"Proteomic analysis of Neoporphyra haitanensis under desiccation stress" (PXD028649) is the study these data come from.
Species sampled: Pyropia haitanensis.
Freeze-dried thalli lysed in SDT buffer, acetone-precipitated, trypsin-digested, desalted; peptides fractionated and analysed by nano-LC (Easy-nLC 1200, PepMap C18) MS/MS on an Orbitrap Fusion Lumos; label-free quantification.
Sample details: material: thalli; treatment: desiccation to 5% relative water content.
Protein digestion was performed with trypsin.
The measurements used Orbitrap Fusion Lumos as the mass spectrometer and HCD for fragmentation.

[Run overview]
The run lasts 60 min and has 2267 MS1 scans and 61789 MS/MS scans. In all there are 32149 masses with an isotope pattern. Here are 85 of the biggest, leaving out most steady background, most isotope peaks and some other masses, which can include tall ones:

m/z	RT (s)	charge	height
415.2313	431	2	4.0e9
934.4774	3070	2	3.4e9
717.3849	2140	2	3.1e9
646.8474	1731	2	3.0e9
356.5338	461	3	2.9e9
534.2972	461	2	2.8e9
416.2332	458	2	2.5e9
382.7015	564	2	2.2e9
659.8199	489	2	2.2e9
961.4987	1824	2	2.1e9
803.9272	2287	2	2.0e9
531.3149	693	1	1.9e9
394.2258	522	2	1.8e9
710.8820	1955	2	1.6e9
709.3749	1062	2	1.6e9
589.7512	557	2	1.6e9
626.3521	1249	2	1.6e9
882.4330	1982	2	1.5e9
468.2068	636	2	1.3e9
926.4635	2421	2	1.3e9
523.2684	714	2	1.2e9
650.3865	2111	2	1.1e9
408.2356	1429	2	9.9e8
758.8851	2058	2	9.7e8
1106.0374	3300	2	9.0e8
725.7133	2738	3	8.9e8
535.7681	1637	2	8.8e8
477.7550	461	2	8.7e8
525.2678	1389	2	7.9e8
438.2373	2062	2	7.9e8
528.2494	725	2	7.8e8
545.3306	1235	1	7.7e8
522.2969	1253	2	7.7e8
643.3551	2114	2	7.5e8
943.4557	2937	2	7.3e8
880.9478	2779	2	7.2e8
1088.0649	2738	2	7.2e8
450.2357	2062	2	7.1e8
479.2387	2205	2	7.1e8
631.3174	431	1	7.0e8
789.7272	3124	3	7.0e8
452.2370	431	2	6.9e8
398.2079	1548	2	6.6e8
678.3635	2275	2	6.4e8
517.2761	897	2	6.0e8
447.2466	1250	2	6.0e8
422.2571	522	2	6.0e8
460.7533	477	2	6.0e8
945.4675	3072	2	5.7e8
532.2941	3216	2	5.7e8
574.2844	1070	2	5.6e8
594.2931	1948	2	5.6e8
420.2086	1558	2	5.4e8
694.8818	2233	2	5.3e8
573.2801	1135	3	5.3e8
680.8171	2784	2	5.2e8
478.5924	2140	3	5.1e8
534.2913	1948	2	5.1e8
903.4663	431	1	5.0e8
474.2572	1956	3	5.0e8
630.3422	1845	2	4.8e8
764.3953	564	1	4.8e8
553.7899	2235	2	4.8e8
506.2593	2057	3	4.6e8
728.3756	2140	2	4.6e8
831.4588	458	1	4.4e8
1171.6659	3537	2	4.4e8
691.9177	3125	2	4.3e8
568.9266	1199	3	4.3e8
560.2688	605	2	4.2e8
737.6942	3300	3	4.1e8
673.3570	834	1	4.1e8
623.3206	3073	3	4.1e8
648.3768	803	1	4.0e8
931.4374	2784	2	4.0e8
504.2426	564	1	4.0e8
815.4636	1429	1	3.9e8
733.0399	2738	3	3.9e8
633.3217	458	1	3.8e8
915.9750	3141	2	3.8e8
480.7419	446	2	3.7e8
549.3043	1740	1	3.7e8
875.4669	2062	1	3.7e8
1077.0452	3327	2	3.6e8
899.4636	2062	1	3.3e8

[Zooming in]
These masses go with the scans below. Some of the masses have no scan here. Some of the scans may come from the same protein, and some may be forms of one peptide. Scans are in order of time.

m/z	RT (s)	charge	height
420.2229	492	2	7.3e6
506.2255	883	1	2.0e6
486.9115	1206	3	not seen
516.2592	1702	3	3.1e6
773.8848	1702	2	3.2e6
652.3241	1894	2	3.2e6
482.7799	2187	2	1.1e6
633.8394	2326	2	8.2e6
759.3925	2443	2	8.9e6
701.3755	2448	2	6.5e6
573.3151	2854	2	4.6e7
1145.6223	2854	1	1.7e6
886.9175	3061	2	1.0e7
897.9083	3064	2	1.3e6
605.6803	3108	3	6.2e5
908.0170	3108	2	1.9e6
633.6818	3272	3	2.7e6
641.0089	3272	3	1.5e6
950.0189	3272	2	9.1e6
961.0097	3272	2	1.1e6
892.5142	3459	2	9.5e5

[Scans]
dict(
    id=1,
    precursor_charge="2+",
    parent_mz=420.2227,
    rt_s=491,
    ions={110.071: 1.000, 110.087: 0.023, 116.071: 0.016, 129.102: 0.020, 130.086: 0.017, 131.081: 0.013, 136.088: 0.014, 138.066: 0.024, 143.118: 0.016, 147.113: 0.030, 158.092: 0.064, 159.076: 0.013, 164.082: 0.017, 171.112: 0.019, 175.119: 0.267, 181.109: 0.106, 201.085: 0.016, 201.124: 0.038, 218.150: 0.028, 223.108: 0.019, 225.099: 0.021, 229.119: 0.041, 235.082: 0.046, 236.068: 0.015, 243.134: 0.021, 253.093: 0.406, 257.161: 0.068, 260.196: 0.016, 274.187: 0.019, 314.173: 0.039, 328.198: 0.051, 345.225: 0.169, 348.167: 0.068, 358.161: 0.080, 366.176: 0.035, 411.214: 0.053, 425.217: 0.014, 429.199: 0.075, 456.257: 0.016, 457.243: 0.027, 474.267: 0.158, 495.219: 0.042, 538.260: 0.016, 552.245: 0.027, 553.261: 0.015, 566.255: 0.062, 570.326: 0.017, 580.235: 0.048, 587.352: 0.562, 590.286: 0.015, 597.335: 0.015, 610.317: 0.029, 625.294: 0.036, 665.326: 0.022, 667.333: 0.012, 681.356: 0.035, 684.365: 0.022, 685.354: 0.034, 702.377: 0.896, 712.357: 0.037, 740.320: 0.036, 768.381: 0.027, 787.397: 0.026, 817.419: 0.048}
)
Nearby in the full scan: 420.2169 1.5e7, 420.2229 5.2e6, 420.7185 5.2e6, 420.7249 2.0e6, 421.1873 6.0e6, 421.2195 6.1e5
Proposed peptide: HDIEAVR
Reliability: confident, 99%
Other candidates: n/a
Protein: Uncharacterized protein (I4F81_003334, A0ACC3BRW8, Pyropia yezoensis)
What each peak is:
110.071 imm(H)
143.118 int(AV-CO)
158.092 y1-NH3
171.112 int(AV)
175.119 y1
201.124 int(DI-CO)
225.099 a2
229.119 int(DI)
235.082 b2-H2O
243.134 int(IE)
253.093 b2
257.161 y2-NH3
274.187 y2
314.173 int(IEA)
328.198 y3-NH3
345.225 y3
348.167 b3-H2O
358.161 int(DIE)
366.176 b3
411.214 p-H2O^2+
429.199 int(DIEA)
456.257 y4-H2O
457.243 y4-NH3
474.267 y4
495.219 b4
538.260 a5
566.255 b5
570.326 y5-NH3
587.352 y5
665.326 b6
684.365 y6-H2O
685.354 y6-NH3
702.377 y6

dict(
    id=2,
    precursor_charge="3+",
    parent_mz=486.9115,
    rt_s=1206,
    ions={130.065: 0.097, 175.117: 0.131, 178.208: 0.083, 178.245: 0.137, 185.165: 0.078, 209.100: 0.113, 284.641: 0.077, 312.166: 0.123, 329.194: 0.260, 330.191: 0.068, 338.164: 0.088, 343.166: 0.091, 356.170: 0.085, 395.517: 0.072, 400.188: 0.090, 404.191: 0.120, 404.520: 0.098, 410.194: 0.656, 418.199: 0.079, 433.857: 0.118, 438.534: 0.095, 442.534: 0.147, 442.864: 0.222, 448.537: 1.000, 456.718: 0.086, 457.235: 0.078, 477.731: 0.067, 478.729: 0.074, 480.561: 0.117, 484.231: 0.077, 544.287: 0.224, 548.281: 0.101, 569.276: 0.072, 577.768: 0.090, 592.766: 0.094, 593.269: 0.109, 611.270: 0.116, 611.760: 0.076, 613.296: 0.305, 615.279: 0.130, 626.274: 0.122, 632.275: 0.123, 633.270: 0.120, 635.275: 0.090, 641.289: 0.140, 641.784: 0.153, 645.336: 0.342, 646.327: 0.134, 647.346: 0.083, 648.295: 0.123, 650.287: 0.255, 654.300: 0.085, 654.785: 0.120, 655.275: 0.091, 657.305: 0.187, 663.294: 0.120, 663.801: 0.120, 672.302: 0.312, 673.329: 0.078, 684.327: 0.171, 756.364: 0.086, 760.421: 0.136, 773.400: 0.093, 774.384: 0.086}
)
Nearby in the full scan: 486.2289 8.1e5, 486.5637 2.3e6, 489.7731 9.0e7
Proposed peptide: HAFWAAQTSQPGR picked at isotope +2
Reliability: confident, 99%
Other candidates: n/a
Protein: Uncharacterized protein (I4F81_003334, A0ACC3BRW8, Pyropia yezoensis)
What each peak is:
175.117 y1
209.100 b2
312.166 y3-NH3
329.194 y3
338.164 b3-H2O
356.170 b3
480.561 p-NH3^3+
544.287 y5
613.296 b5
645.336 y6
684.327 b6
756.364 y7-NH3
773.400 y7

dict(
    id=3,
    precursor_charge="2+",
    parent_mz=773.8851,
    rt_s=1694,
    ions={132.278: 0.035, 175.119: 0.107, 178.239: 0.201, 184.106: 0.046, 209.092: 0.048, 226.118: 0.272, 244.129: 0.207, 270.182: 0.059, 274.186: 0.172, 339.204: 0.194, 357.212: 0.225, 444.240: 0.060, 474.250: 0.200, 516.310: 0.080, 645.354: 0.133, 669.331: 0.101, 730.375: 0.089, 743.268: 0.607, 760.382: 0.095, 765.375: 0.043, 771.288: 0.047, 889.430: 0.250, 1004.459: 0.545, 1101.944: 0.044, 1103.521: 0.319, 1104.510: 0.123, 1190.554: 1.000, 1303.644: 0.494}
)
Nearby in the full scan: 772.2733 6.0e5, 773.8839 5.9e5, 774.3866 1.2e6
Proposed peptide: DKLSVDEDELEVR
Reliability: confident, 99%
Other candidates: n/a
Protein: Uncharacterized protein (I4F81_003334, A0ACC3BRW8, Pyropia yezoensis)
What each peak is:
175.119 y1
226.118 b2-H2O
244.129 b2
274.186 y2
339.204 b3-H2O
357.212 b3
444.240 b4
516.310 y4
645.354 y5
760.382 y6
765.375 p-NH3^2+
889.430 y7
1004.459 y8
1103.521 y9
1190.554 y10
1303.644 y11

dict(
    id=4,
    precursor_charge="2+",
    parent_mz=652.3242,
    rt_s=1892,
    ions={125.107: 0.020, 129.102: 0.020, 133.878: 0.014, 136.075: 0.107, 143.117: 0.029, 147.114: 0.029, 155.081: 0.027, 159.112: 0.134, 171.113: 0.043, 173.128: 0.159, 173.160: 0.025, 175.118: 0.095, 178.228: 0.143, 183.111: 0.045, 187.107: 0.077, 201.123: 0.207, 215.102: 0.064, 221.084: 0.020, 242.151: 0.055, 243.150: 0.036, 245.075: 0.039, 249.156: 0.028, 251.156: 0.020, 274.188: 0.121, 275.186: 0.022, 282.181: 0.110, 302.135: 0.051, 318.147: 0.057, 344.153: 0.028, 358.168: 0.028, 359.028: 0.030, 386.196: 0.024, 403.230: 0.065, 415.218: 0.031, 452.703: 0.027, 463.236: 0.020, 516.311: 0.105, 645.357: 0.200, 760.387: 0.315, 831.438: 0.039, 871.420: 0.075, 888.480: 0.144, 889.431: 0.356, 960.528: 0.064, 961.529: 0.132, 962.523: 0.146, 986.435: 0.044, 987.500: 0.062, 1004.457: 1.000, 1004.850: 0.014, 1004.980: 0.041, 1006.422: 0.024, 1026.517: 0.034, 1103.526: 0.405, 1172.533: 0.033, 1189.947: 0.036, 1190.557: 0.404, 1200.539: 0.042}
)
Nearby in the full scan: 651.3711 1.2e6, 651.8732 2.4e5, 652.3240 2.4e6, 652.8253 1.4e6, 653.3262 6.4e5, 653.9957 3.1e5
Relative to scan 3, this peptide measures about 243.12 Da lighter. Recurring here: scan 3's y2, y4, y5, y6, y7, y8, y9 and y10. Shifted by that mass: that scan's b4 to 201.123 (b2 here).
Proposed peptide: LSVDEDELEVR
Reliability: confident, 99%
Other candidates: n/a
Protein: Uncharacterized protein (I4F81_003334, A0ACC3BRW8, Pyropia yezoensis)
What each peak is:
159.112 int(SV-CO)
173.128 a2
175.118 y1
183.111 b2-H2O
187.107 int(SV)
201.123 b2
215.102 int(VD)
245.075 int(DE)
274.188 y2
282.181 b3-H2O
302.135 int(SVD)
386.196 y3-NH3
403.230 y3
415.218 b4
516.311 y4
645.357 y5
760.387 y6
871.420 y7-H2O
889.431 y7
986.435 y8-H2O
1004.457 y8
1103.526 y9
1172.533 y10-H2O
1190.557 y10

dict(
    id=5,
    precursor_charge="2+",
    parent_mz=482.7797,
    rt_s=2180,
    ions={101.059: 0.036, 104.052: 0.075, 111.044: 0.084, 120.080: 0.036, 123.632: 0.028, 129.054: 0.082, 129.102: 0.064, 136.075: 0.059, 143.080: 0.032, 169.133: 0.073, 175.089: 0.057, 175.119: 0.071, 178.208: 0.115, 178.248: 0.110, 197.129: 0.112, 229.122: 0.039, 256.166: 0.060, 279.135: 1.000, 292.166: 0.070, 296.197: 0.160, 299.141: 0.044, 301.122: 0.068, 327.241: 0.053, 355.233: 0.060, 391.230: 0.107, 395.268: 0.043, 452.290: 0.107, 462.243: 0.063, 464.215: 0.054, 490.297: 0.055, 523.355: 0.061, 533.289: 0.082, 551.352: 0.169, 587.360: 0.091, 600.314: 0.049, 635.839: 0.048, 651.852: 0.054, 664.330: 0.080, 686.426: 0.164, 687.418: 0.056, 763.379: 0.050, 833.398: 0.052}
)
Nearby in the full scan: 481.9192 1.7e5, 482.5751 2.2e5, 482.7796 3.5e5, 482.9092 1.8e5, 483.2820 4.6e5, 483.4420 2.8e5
Proposed peptide: YKVPVVPY
Reliability: fairly confident, 95%
Other candidates: n/a
Protein: Uncharacterized protein (I4F81_003334, A0ACC3BRW8, Pyropia yezoensis)
What each peak is:
136.075 imm(Y)
279.135 y2
292.166 b2
296.197 int(VPV)
395.268 int(VPVV)
587.360 b5
686.426 b6

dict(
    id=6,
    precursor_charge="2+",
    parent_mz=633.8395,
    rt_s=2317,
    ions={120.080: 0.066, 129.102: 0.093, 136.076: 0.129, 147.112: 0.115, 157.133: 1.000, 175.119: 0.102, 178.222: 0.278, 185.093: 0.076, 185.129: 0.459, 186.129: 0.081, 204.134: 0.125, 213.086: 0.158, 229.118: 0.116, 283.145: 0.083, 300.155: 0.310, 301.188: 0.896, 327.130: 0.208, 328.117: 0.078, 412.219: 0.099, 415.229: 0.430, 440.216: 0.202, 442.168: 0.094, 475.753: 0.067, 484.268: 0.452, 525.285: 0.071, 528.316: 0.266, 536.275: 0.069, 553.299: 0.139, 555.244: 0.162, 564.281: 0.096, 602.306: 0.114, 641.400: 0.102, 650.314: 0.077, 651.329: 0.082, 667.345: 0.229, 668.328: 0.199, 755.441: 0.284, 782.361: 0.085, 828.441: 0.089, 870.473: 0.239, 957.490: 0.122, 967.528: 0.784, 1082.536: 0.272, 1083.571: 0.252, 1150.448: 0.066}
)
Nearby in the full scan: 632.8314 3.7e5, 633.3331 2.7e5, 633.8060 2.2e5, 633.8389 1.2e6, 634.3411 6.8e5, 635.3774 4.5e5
Proposed peptide: ALDPDNLLNPGK
Reliability: confident, 99%
Other candidates: n/a
Protein: Uncharacterized protein (I4F81_003334, A0ACC3BRW8, Pyropia yezoensis)
What each peak is:
129.102 y1-H2O
147.112 y1
157.133 a2
185.093 int(DP-CO)
185.129 b2
204.134 y2
213.086 int(DP)
229.118 int(LD)
300.155 b3
301.188 y3
327.130 int(PDN)
328.117 int(DPD)
415.229 y4
440.216 int(PDNL)
475.753 y9-NH3^2+
484.268 y9^2+
528.316 y5
553.299 int(PDNLL)
641.400 y6
667.345 int(PDNLLN)
755.441 y7
870.473 y8
967.528 y9
1082.536 y10

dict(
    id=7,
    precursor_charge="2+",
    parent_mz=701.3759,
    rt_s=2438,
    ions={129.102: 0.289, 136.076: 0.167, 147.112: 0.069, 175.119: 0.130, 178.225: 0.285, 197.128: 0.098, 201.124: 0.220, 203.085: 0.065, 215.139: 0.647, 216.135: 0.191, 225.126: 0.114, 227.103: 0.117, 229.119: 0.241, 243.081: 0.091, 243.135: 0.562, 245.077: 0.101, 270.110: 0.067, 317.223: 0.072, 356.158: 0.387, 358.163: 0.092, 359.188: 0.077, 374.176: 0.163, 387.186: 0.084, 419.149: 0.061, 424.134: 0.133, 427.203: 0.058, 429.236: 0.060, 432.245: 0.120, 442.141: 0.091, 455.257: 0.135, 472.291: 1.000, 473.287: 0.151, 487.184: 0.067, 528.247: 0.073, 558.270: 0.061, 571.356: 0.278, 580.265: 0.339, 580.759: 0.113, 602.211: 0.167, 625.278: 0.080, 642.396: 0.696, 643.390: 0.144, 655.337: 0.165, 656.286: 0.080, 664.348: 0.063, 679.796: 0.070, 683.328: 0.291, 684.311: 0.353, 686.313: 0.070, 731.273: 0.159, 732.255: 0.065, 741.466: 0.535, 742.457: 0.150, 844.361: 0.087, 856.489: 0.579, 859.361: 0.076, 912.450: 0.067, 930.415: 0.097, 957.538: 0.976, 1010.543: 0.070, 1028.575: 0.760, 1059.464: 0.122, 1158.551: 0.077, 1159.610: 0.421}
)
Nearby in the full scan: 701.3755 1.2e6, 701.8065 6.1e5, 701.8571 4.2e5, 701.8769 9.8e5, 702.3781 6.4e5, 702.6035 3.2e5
Proposed peptide: ELMATDVAVPLSR
Reliability: confident, 99%
Other candidates: n/a
Protein: Uncharacterized protein (I4F81_003334, A0ACC3BRW8, Pyropia yezoensis)
What each peak is:
175.119 y1
197.128 int(VP)
201.124 int(LS)
203.085 int(MA)
215.139 a2
225.126 b2-H2O
243.135 b2
374.176 b3
387.186 int(ATDV)
427.203 b4-H2O
455.257 y4-NH3
472.291 y4
528.247 b5-H2O
571.356 y5
642.396 y6
741.466 y7
856.489 y8
912.450 b9-H2O
957.538 y9
1028.575 y10
1159.610 y11

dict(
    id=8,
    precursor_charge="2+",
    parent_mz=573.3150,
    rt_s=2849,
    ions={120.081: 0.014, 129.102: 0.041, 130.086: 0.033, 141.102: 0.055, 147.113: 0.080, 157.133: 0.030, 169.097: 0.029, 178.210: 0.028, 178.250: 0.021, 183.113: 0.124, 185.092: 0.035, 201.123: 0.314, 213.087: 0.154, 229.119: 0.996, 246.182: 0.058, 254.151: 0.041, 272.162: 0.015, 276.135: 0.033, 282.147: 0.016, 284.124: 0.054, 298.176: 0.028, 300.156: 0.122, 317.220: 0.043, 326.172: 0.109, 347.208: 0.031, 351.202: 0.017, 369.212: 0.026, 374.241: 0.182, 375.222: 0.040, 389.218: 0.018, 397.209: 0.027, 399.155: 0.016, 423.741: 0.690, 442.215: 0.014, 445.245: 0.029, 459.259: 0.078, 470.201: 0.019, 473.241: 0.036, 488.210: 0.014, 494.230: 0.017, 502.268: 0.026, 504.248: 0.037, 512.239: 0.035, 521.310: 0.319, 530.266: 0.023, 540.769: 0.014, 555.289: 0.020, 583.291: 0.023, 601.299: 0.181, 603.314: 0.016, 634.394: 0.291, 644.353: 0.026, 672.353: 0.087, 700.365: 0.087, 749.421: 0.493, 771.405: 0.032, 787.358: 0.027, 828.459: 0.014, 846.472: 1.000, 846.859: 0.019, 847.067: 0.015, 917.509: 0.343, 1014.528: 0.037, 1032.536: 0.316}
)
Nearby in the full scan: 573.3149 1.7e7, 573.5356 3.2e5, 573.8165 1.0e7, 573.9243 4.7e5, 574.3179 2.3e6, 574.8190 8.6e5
Proposed peptide: LDAPDIFGAVK
Reliability: confident, 99%
Other candidates: n/a
Protein: Uncharacterized protein (I4F81_000523, A0ACC3BIX4, Pyropia yezoensis)
What each peak is:
120.081 imm(F)
129.102 y1-H2O
130.086 y1-NH3
141.102 int(AP-CO)
147.113 y1
169.097 int(AP)
185.092 int(PD-CO)
201.123 a2
213.087 int(PD)
229.119 b2
246.182 y2
272.162 a3
276.135 int(FGA)
282.147 b3-H2O
284.124 int(DAP)
300.156 b3
317.220 y3
326.172 int(PDI)
369.212 a4
374.241 y4
389.218 int(IFGA)
397.209 b4
399.155 int(DAPD)
423.741 y8^2+
459.259 y9^2+
473.241 int(PDIF)
494.230 b5-H2O
512.239 b5
521.310 y5
530.266 int(PDIFG)
601.299 int(PDIFGA)
634.394 y6
749.421 y7
828.459 y8-H2O
846.472 y8
917.509 y9
1014.528 y10-H2O
1032.536 y10

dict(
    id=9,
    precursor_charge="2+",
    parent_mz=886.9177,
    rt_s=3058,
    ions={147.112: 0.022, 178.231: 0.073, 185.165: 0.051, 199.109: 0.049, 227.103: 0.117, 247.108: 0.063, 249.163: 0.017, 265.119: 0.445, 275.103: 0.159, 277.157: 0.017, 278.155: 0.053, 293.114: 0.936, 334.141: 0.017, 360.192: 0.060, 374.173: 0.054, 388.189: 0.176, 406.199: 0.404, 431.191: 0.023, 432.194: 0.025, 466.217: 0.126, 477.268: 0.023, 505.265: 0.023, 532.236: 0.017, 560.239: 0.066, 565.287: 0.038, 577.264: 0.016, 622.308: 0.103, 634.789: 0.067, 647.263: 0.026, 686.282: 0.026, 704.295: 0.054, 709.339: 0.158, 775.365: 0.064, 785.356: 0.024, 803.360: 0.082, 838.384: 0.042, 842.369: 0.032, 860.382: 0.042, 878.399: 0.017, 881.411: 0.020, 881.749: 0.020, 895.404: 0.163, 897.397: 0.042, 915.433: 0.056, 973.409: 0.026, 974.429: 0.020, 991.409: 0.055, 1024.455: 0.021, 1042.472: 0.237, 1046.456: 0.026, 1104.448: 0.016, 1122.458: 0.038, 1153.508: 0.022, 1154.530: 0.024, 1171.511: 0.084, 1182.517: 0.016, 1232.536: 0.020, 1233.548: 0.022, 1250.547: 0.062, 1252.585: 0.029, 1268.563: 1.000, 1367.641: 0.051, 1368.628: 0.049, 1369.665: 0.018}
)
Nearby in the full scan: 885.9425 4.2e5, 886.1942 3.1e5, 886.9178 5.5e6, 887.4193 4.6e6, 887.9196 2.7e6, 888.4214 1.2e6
Proposed peptide: EYLVPEFGESGVGMMK
Reliability: confident, 99%
Other candidates: n/a
Protein: Uncharacterized protein (I4F81_003334, A0ACC3BRW8, Pyropia yezoensis)
What each peak is:
147.112 y1
199.109 int(PE-CO)
227.103 int(PE)
249.163 int(YL-CO)
265.119 a2
275.103 b2-H2O
277.157 int(YL)
278.155 y2
293.114 b2
334.141 int(EFG)
374.173 int(PEF)
388.189 b3-H2O
406.199 b3
431.191 int(PEFG)
466.217 y4
505.265 b4
560.239 int(PEFGE)
565.287 y5
577.264 y11-H2O^2+
622.308 y6
634.789 y12^2+
709.339 y7
838.384 y8
878.399 p-NH3^2+
895.404 y9
1024.455 y10-H2O
1042.472 y10
1153.508 y11-H2O
1171.511 y11
1250.547 y12-H2O
1268.563 y12
1367.641 y13

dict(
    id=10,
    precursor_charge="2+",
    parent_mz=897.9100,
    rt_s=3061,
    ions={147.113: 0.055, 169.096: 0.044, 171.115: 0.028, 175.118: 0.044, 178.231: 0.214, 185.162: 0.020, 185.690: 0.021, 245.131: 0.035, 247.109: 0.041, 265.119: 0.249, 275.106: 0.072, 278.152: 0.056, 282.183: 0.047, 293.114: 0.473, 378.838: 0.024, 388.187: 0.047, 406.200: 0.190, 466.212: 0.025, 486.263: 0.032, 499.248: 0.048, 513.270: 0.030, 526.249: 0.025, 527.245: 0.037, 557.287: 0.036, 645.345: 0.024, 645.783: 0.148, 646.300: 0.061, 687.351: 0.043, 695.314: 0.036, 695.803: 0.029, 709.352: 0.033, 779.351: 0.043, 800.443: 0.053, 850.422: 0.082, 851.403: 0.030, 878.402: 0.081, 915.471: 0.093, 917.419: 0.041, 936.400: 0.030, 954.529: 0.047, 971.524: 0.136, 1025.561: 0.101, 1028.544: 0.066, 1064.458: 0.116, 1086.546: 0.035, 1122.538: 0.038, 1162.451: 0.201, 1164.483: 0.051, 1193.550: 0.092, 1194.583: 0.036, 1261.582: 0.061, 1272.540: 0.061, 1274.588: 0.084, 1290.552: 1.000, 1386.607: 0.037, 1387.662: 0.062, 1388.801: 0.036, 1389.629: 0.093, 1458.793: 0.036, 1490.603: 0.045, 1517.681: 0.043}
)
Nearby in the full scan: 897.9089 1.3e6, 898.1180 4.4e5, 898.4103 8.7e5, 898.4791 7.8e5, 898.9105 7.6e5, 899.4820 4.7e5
Compared with scan 9, the neutral mass is about 21.98 Da heavier. The peaks in common include that scan's b2, b3, y1, y2 and y4. Moved by the same mass, divided by the ion's charge: that scan's y10 to 1064.458, y12 to 1290.552, y12^2+ to 645.783, y13 to 1389.629.
Proposed peptide: EYLVPEFGESGVGMMK, carrying a sodium ion in place of a proton (+21.982 Da) at an undetermined site
Reliability: fairly confident, 90%
Other candidates: n/a
Protein: Uncharacterized protein (I4F81_003334, A0ACC3BRW8, Pyropia yezoensis)
What each peak is:
147.113 y1
265.119 a2
275.106 b2-H2O
278.152 y2
293.114 b2
388.187 b3-H2O
406.200 b3
466.212 y4
645.783 y12^2+
695.314 y13^2+
1064.458 y10
1272.540 y12-H2O
1290.552 y12
1386.607 b13
1389.629 y13
1517.681 b14

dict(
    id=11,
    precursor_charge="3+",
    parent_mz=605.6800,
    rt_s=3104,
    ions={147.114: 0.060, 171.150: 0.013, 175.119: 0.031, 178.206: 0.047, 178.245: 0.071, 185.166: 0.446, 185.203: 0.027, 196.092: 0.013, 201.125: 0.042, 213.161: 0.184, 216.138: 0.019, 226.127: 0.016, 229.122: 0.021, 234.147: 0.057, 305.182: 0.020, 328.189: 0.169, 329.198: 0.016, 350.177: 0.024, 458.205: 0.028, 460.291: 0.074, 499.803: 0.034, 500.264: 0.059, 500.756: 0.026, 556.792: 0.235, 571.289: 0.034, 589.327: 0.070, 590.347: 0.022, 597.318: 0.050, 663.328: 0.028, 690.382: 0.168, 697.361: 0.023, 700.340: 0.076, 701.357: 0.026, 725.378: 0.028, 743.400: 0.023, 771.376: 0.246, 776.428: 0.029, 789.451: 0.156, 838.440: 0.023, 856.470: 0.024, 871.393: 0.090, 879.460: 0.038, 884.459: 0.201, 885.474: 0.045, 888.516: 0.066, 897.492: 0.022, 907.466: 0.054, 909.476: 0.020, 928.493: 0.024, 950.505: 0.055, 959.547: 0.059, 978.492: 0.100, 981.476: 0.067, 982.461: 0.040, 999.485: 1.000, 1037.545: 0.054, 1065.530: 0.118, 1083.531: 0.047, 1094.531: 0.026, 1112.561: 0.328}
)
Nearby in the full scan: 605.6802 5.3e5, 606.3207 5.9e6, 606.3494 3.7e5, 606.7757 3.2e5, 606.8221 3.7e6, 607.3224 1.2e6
Proposed peptide: VIVGSEGTLAVVTEATLR
Reliability: confident, 99%
Other candidates: n/a
Protein: Uncharacterized protein (I4F81_003334, A0ACC3BRW8, Pyropia yezoensis)
What each peak is:
175.119 y1
185.166 a2
213.161 b2
460.291 y4
589.327 y5
690.382 y6
725.378 b8-H2O
743.400 b8
789.451 y7
856.470 b9
888.516 y8
959.547 y9

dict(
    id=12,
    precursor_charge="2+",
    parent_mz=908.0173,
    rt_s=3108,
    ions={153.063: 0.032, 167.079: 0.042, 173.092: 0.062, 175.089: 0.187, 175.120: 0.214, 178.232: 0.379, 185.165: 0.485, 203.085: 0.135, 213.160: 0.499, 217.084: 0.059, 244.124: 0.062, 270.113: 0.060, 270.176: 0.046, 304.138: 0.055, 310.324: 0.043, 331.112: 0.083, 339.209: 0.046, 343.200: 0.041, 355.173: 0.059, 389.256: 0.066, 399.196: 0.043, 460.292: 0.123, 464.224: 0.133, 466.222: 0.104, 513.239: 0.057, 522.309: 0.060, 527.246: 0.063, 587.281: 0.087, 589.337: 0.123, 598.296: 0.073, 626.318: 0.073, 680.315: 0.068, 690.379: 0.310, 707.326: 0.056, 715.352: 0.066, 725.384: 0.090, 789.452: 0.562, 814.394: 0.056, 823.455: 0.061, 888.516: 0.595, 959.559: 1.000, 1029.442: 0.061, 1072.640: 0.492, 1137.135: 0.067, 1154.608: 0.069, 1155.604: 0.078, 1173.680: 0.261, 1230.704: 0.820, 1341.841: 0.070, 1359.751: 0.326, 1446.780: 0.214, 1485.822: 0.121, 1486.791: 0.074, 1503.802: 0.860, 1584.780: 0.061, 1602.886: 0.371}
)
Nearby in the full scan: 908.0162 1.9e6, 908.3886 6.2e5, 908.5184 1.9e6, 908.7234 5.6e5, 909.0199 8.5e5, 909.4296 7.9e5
The same neutral mass as scan 11, at another charge and at about the same time. The peaks in common include scan 11's b2, y1, y4, y5, y6, y7, y8 and y9.
Proposed peptide: VIVGSEGTLAVVTEATLR
Reliability: confident, 99%
Other candidates: n/a
Protein: Uncharacterized protein (I4F81_003334, A0ACC3BRW8, Pyropia yezoensis)
What each peak is:
173.092 int(AT)
175.120 y1
185.165 a2
213.160 b2
217.084 int(SE)
343.200 int(GTLA)
389.256 y3
460.292 y4
589.337 y5
690.379 y6
725.384 b8-H2O
789.452 y7
888.516 y8
959.559 y9
1072.640 y10
1173.680 y11
1230.704 y12
1359.751 y13
1446.780 y14
1486.791 y15-NH3
1503.802 y15
1602.886 y16

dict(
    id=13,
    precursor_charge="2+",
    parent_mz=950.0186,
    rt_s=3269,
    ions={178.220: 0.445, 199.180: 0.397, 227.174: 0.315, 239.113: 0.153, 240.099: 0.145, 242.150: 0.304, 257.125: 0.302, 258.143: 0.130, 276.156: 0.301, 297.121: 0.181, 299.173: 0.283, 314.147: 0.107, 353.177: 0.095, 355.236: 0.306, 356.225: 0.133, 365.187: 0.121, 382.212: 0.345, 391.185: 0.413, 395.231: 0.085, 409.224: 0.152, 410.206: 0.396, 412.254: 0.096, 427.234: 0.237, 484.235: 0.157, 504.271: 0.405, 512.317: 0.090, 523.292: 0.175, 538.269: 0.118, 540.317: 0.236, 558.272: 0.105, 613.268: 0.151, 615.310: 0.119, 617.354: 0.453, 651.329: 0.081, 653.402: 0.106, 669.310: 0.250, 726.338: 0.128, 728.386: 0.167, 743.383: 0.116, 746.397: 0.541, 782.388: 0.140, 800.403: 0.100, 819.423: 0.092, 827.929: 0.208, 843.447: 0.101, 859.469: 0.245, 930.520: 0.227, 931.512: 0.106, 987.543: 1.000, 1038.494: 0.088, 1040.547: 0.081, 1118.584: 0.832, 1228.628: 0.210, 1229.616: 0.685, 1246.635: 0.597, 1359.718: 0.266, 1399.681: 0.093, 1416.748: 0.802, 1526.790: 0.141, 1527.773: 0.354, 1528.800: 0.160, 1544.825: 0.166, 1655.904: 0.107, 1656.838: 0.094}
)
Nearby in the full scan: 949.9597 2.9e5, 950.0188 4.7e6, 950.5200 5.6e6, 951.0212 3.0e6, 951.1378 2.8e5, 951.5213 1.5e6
Proposed peptide: ILQQGIQMGAIELLDEK
Reliability: confident, 99%
Other candidates: n/a
Protein: Uncharacterized protein (I4F81_003334, A0ACC3BRW8, Pyropia yezoensis)
What each peak is:
199.180 a2
227.174 b2
242.150 int(LQ)
257.125 int(QQ)
258.143 y2-H2O
276.156 y2
299.173 int(QGI)
314.147 int(QQG)
355.236 b3
391.185 y3
427.234 int(LQQG)
504.271 y4
523.292 b5-NH3
540.317 b5
615.310 y11-NH3^2+
617.354 y5
653.402 b6
728.386 y6-H2O
746.397 y6
827.929 y15-H2O^2+
930.520 y8
987.543 y9
1118.584 y10
1228.628 y11-H2O
1229.616 y11-NH3
1246.635 y11
1359.718 y12
1416.748 y13
1526.790 y14-H2O
1527.773 y14-NH3
1544.825 y14

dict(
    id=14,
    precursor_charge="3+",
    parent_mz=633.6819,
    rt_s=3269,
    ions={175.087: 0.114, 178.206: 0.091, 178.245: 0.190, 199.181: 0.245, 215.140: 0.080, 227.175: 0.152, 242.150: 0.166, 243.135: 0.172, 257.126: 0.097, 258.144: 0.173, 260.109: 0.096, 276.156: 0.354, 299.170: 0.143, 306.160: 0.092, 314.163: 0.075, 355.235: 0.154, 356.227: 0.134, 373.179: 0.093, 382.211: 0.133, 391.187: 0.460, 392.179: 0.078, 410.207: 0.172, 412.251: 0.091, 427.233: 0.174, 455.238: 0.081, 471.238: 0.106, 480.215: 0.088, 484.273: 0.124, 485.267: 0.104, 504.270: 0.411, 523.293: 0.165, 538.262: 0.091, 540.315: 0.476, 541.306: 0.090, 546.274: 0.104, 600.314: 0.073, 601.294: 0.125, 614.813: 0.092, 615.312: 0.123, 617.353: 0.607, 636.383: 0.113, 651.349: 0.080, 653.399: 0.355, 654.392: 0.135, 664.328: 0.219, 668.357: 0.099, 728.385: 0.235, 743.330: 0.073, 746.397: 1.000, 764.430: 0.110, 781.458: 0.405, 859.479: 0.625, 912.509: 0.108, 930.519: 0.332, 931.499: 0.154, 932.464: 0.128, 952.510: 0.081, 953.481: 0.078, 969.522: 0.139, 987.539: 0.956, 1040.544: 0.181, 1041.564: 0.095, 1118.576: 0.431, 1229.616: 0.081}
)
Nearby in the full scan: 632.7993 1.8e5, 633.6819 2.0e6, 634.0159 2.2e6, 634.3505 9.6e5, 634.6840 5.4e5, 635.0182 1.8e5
Same neutral mass as scan 13, at another charge and at about the same time. Shared peaks include that scan's y2, y3, y4, y5, y6, y8, y9 and y10.
Proposed peptide: ILQQGIQMGAIELLDEK
Reliability: confident, 99%
Other candidates: n/a
Protein: Uncharacterized protein (I4F81_003334, A0ACC3BRW8, Pyropia yezoensis)
What each peak is:
199.181 a2
215.140 int(IE-CO)
227.175 b2
242.150 int(LQ)
243.135 int(IE)
257.126 int(QQ)
258.144 y2-H2O
260.109 int(QM)
276.156 y2
299.170 int(QGI)
355.235 b3
373.179 y3-H2O
391.187 y3
427.233 int(LQQG)
485.267 y9-H2O^2+
504.270 y4
523.293 b5-NH3
540.315 b5
614.813 y11-H2O^2+
615.312 y11-NH3^2+
617.353 y5
653.399 b6
728.385 y6-H2O
746.397 y6
764.430 b7-NH3
781.458 b7
859.479 y7
912.509 b8
930.519 y8
969.522 b9
987.539 y9
1040.544 b10
1118.576 y10
1229.616 y11-NH3

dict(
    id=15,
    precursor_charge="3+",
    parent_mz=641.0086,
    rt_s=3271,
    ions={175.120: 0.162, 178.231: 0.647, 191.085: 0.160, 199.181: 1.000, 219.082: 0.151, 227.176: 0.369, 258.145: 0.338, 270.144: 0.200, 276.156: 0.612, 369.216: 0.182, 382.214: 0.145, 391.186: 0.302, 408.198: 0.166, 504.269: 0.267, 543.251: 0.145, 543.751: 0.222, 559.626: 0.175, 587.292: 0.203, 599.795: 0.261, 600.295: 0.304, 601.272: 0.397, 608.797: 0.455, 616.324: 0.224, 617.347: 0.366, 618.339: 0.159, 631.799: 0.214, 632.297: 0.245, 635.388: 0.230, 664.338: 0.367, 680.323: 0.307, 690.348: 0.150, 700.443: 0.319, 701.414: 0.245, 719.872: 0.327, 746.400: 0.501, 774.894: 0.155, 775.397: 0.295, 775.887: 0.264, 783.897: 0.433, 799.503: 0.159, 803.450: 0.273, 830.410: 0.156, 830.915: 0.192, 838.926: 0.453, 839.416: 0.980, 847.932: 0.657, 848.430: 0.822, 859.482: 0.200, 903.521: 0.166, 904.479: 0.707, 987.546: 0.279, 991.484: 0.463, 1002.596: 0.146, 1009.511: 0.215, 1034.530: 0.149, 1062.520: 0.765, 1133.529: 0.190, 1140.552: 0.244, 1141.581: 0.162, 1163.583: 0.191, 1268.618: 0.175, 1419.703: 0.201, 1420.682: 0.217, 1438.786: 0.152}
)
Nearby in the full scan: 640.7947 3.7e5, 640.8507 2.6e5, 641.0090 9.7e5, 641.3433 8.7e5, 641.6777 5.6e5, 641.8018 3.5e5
Proposed peptide: unassigned

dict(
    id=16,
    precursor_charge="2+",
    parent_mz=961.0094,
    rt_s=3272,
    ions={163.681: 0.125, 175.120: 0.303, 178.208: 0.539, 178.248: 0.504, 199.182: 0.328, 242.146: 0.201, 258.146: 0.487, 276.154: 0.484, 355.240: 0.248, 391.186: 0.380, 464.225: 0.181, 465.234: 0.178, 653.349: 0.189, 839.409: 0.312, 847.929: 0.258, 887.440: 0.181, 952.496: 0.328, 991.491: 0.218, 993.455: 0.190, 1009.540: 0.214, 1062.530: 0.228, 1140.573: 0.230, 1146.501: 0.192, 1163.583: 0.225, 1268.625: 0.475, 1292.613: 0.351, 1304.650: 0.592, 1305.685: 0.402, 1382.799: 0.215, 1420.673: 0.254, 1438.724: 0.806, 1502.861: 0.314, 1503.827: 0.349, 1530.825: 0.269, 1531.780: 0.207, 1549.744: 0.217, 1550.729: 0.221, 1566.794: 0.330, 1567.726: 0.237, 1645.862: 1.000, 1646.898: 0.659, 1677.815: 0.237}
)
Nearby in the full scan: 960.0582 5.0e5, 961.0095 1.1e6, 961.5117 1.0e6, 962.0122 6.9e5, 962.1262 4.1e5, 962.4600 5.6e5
Against scan 14, the neutral mass is about 21.98 Da heavier. Recurring here: scan 14's b3, y2 and y3. Moved by the same mass: that scan's y8 to 952.496, y10 to 1140.573.
Proposed peptide: ILQQGIQMGAIELLDEK plus a sodium ion in place of a proton (+21.982 Da), site not determined
Reliability: fairly confident, 90%
Other candidates: n/a
Protein: Uncharacterized protein (I4F81_003334, A0ACC3BRW8, Pyropia yezoensis)
What each peak is:
199.182 a2
258.146 y2-H2O
276.154 y2
355.240 b3
391.186 y3
839.409 y15-NH3^2+
847.929 y15^2+
952.496 y8
991.491 y9-H2O
1140.573 y10
1268.625 y11
1304.650 b12
1438.724 y13
1530.825 b14
1549.744 y14-NH3
1566.794 y14
1645.862 b15
1677.815 y15-NH3

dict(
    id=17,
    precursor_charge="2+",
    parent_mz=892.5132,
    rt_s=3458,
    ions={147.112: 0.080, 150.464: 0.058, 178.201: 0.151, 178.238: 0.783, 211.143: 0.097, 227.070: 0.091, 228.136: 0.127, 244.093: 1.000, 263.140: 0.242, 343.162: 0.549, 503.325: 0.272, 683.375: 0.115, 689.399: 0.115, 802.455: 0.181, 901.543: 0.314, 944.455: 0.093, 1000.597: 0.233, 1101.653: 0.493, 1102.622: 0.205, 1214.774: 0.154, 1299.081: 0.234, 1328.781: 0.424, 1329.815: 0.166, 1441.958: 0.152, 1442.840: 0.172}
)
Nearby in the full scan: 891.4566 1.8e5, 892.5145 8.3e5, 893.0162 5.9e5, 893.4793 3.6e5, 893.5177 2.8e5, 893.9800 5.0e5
Proposed peptide: DQVLNLTVVLADGTVVK
Reliability: confident, 99%
Other candidates: n/a
Protein: Uncharacterized protein (I4F81_003334, A0ACC3BRW8, Pyropia yezoensis)
What each peak is:
147.112 y1
227.070 b2-NH3
228.136 int(QV)
244.093 b2
343.162 b3
503.325 y5
683.375 b6
802.455 y8
901.543 y9
1000.597 y10
1101.653 y11
1328.781 y13

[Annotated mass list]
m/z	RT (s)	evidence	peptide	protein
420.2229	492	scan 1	HDIEAVR	Uncharacterized protein (A0ACC3BRW8)
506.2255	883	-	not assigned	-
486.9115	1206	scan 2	HAFWAAQTSQPGR picked at isotope +2	Uncharacterized protein (A0ACC3BRW8)
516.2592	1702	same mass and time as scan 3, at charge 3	DKLSVDEDELEVR	Uncharacterized protein (A0ACC3BRW8)
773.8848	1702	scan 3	DKLSVDEDELEVR	Uncharacterized protein (A0ACC3BRW8)
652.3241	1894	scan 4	LSVDEDELEVR	Uncharacterized protein (A0ACC3BRW8)
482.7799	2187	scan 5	YKVPVVPY	Uncharacterized protein (A0ACC3BRW8)
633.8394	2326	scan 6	ALDPDNLLNPGK	Uncharacterized protein (A0ACC3BRW8)
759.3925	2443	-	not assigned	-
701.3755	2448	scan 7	ELMATDVAVPLSR	Uncharacterized protein (A0ACC3BRW8)
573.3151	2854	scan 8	LDAPDIFGAVK	Uncharacterized protein (A0ACC3BIX4)
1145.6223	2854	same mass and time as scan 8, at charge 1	LDAPDIFGAVK	Uncharacterized protein (A0ACC3BIX4)
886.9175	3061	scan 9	EYLVPEFGESGVGMMK	Uncharacterized protein (A0ACC3BRW8)
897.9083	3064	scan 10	EYLVPEFGESGVGMMK plus a sodium ion in place of a proton (+21.982 Da), site not determined	Uncharacterized protein (A0ACC3BRW8)
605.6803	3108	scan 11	VIVGSEGTLAVVTEATLR	Uncharacterized protein (A0ACC3BRW8)
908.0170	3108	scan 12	VIVGSEGTLAVVTEATLR	Uncharacterized protein (A0ACC3BRW8)
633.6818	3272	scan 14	ILQQGIQMGAIELLDEK	Uncharacterized protein (A0ACC3BRW8)
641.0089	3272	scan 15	not assigned	-
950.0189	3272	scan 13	ILQQGIQMGAIELLDEK	Uncharacterized protein (A0ACC3BRW8)
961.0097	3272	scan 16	ILQQGIQMGAIELLDEK, carrying a sodium ion in place of a proton (+21.982 Da) at an undetermined site	Uncharacterized protein (A0ACC3BRW8)
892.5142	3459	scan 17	DQVLNLTVVLADGTVVK	Uncharacterized protein (A0ACC3BRW8)

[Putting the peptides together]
- Scans 1, 2, 3, 4, 5, 6, 7, 9, 10, 11, 12, 13, 14, 16 and 17: 11 peptides of Uncharacterized protein (I4F81_003334, A0ACC3BRW8, Pyropia yezoensis). These scans cover residues 632-644, 679-686, 776-792, 809-826, 854-870, 902-908, 936-961, 1038-1053 and 1058-1069 of its 1098 residues.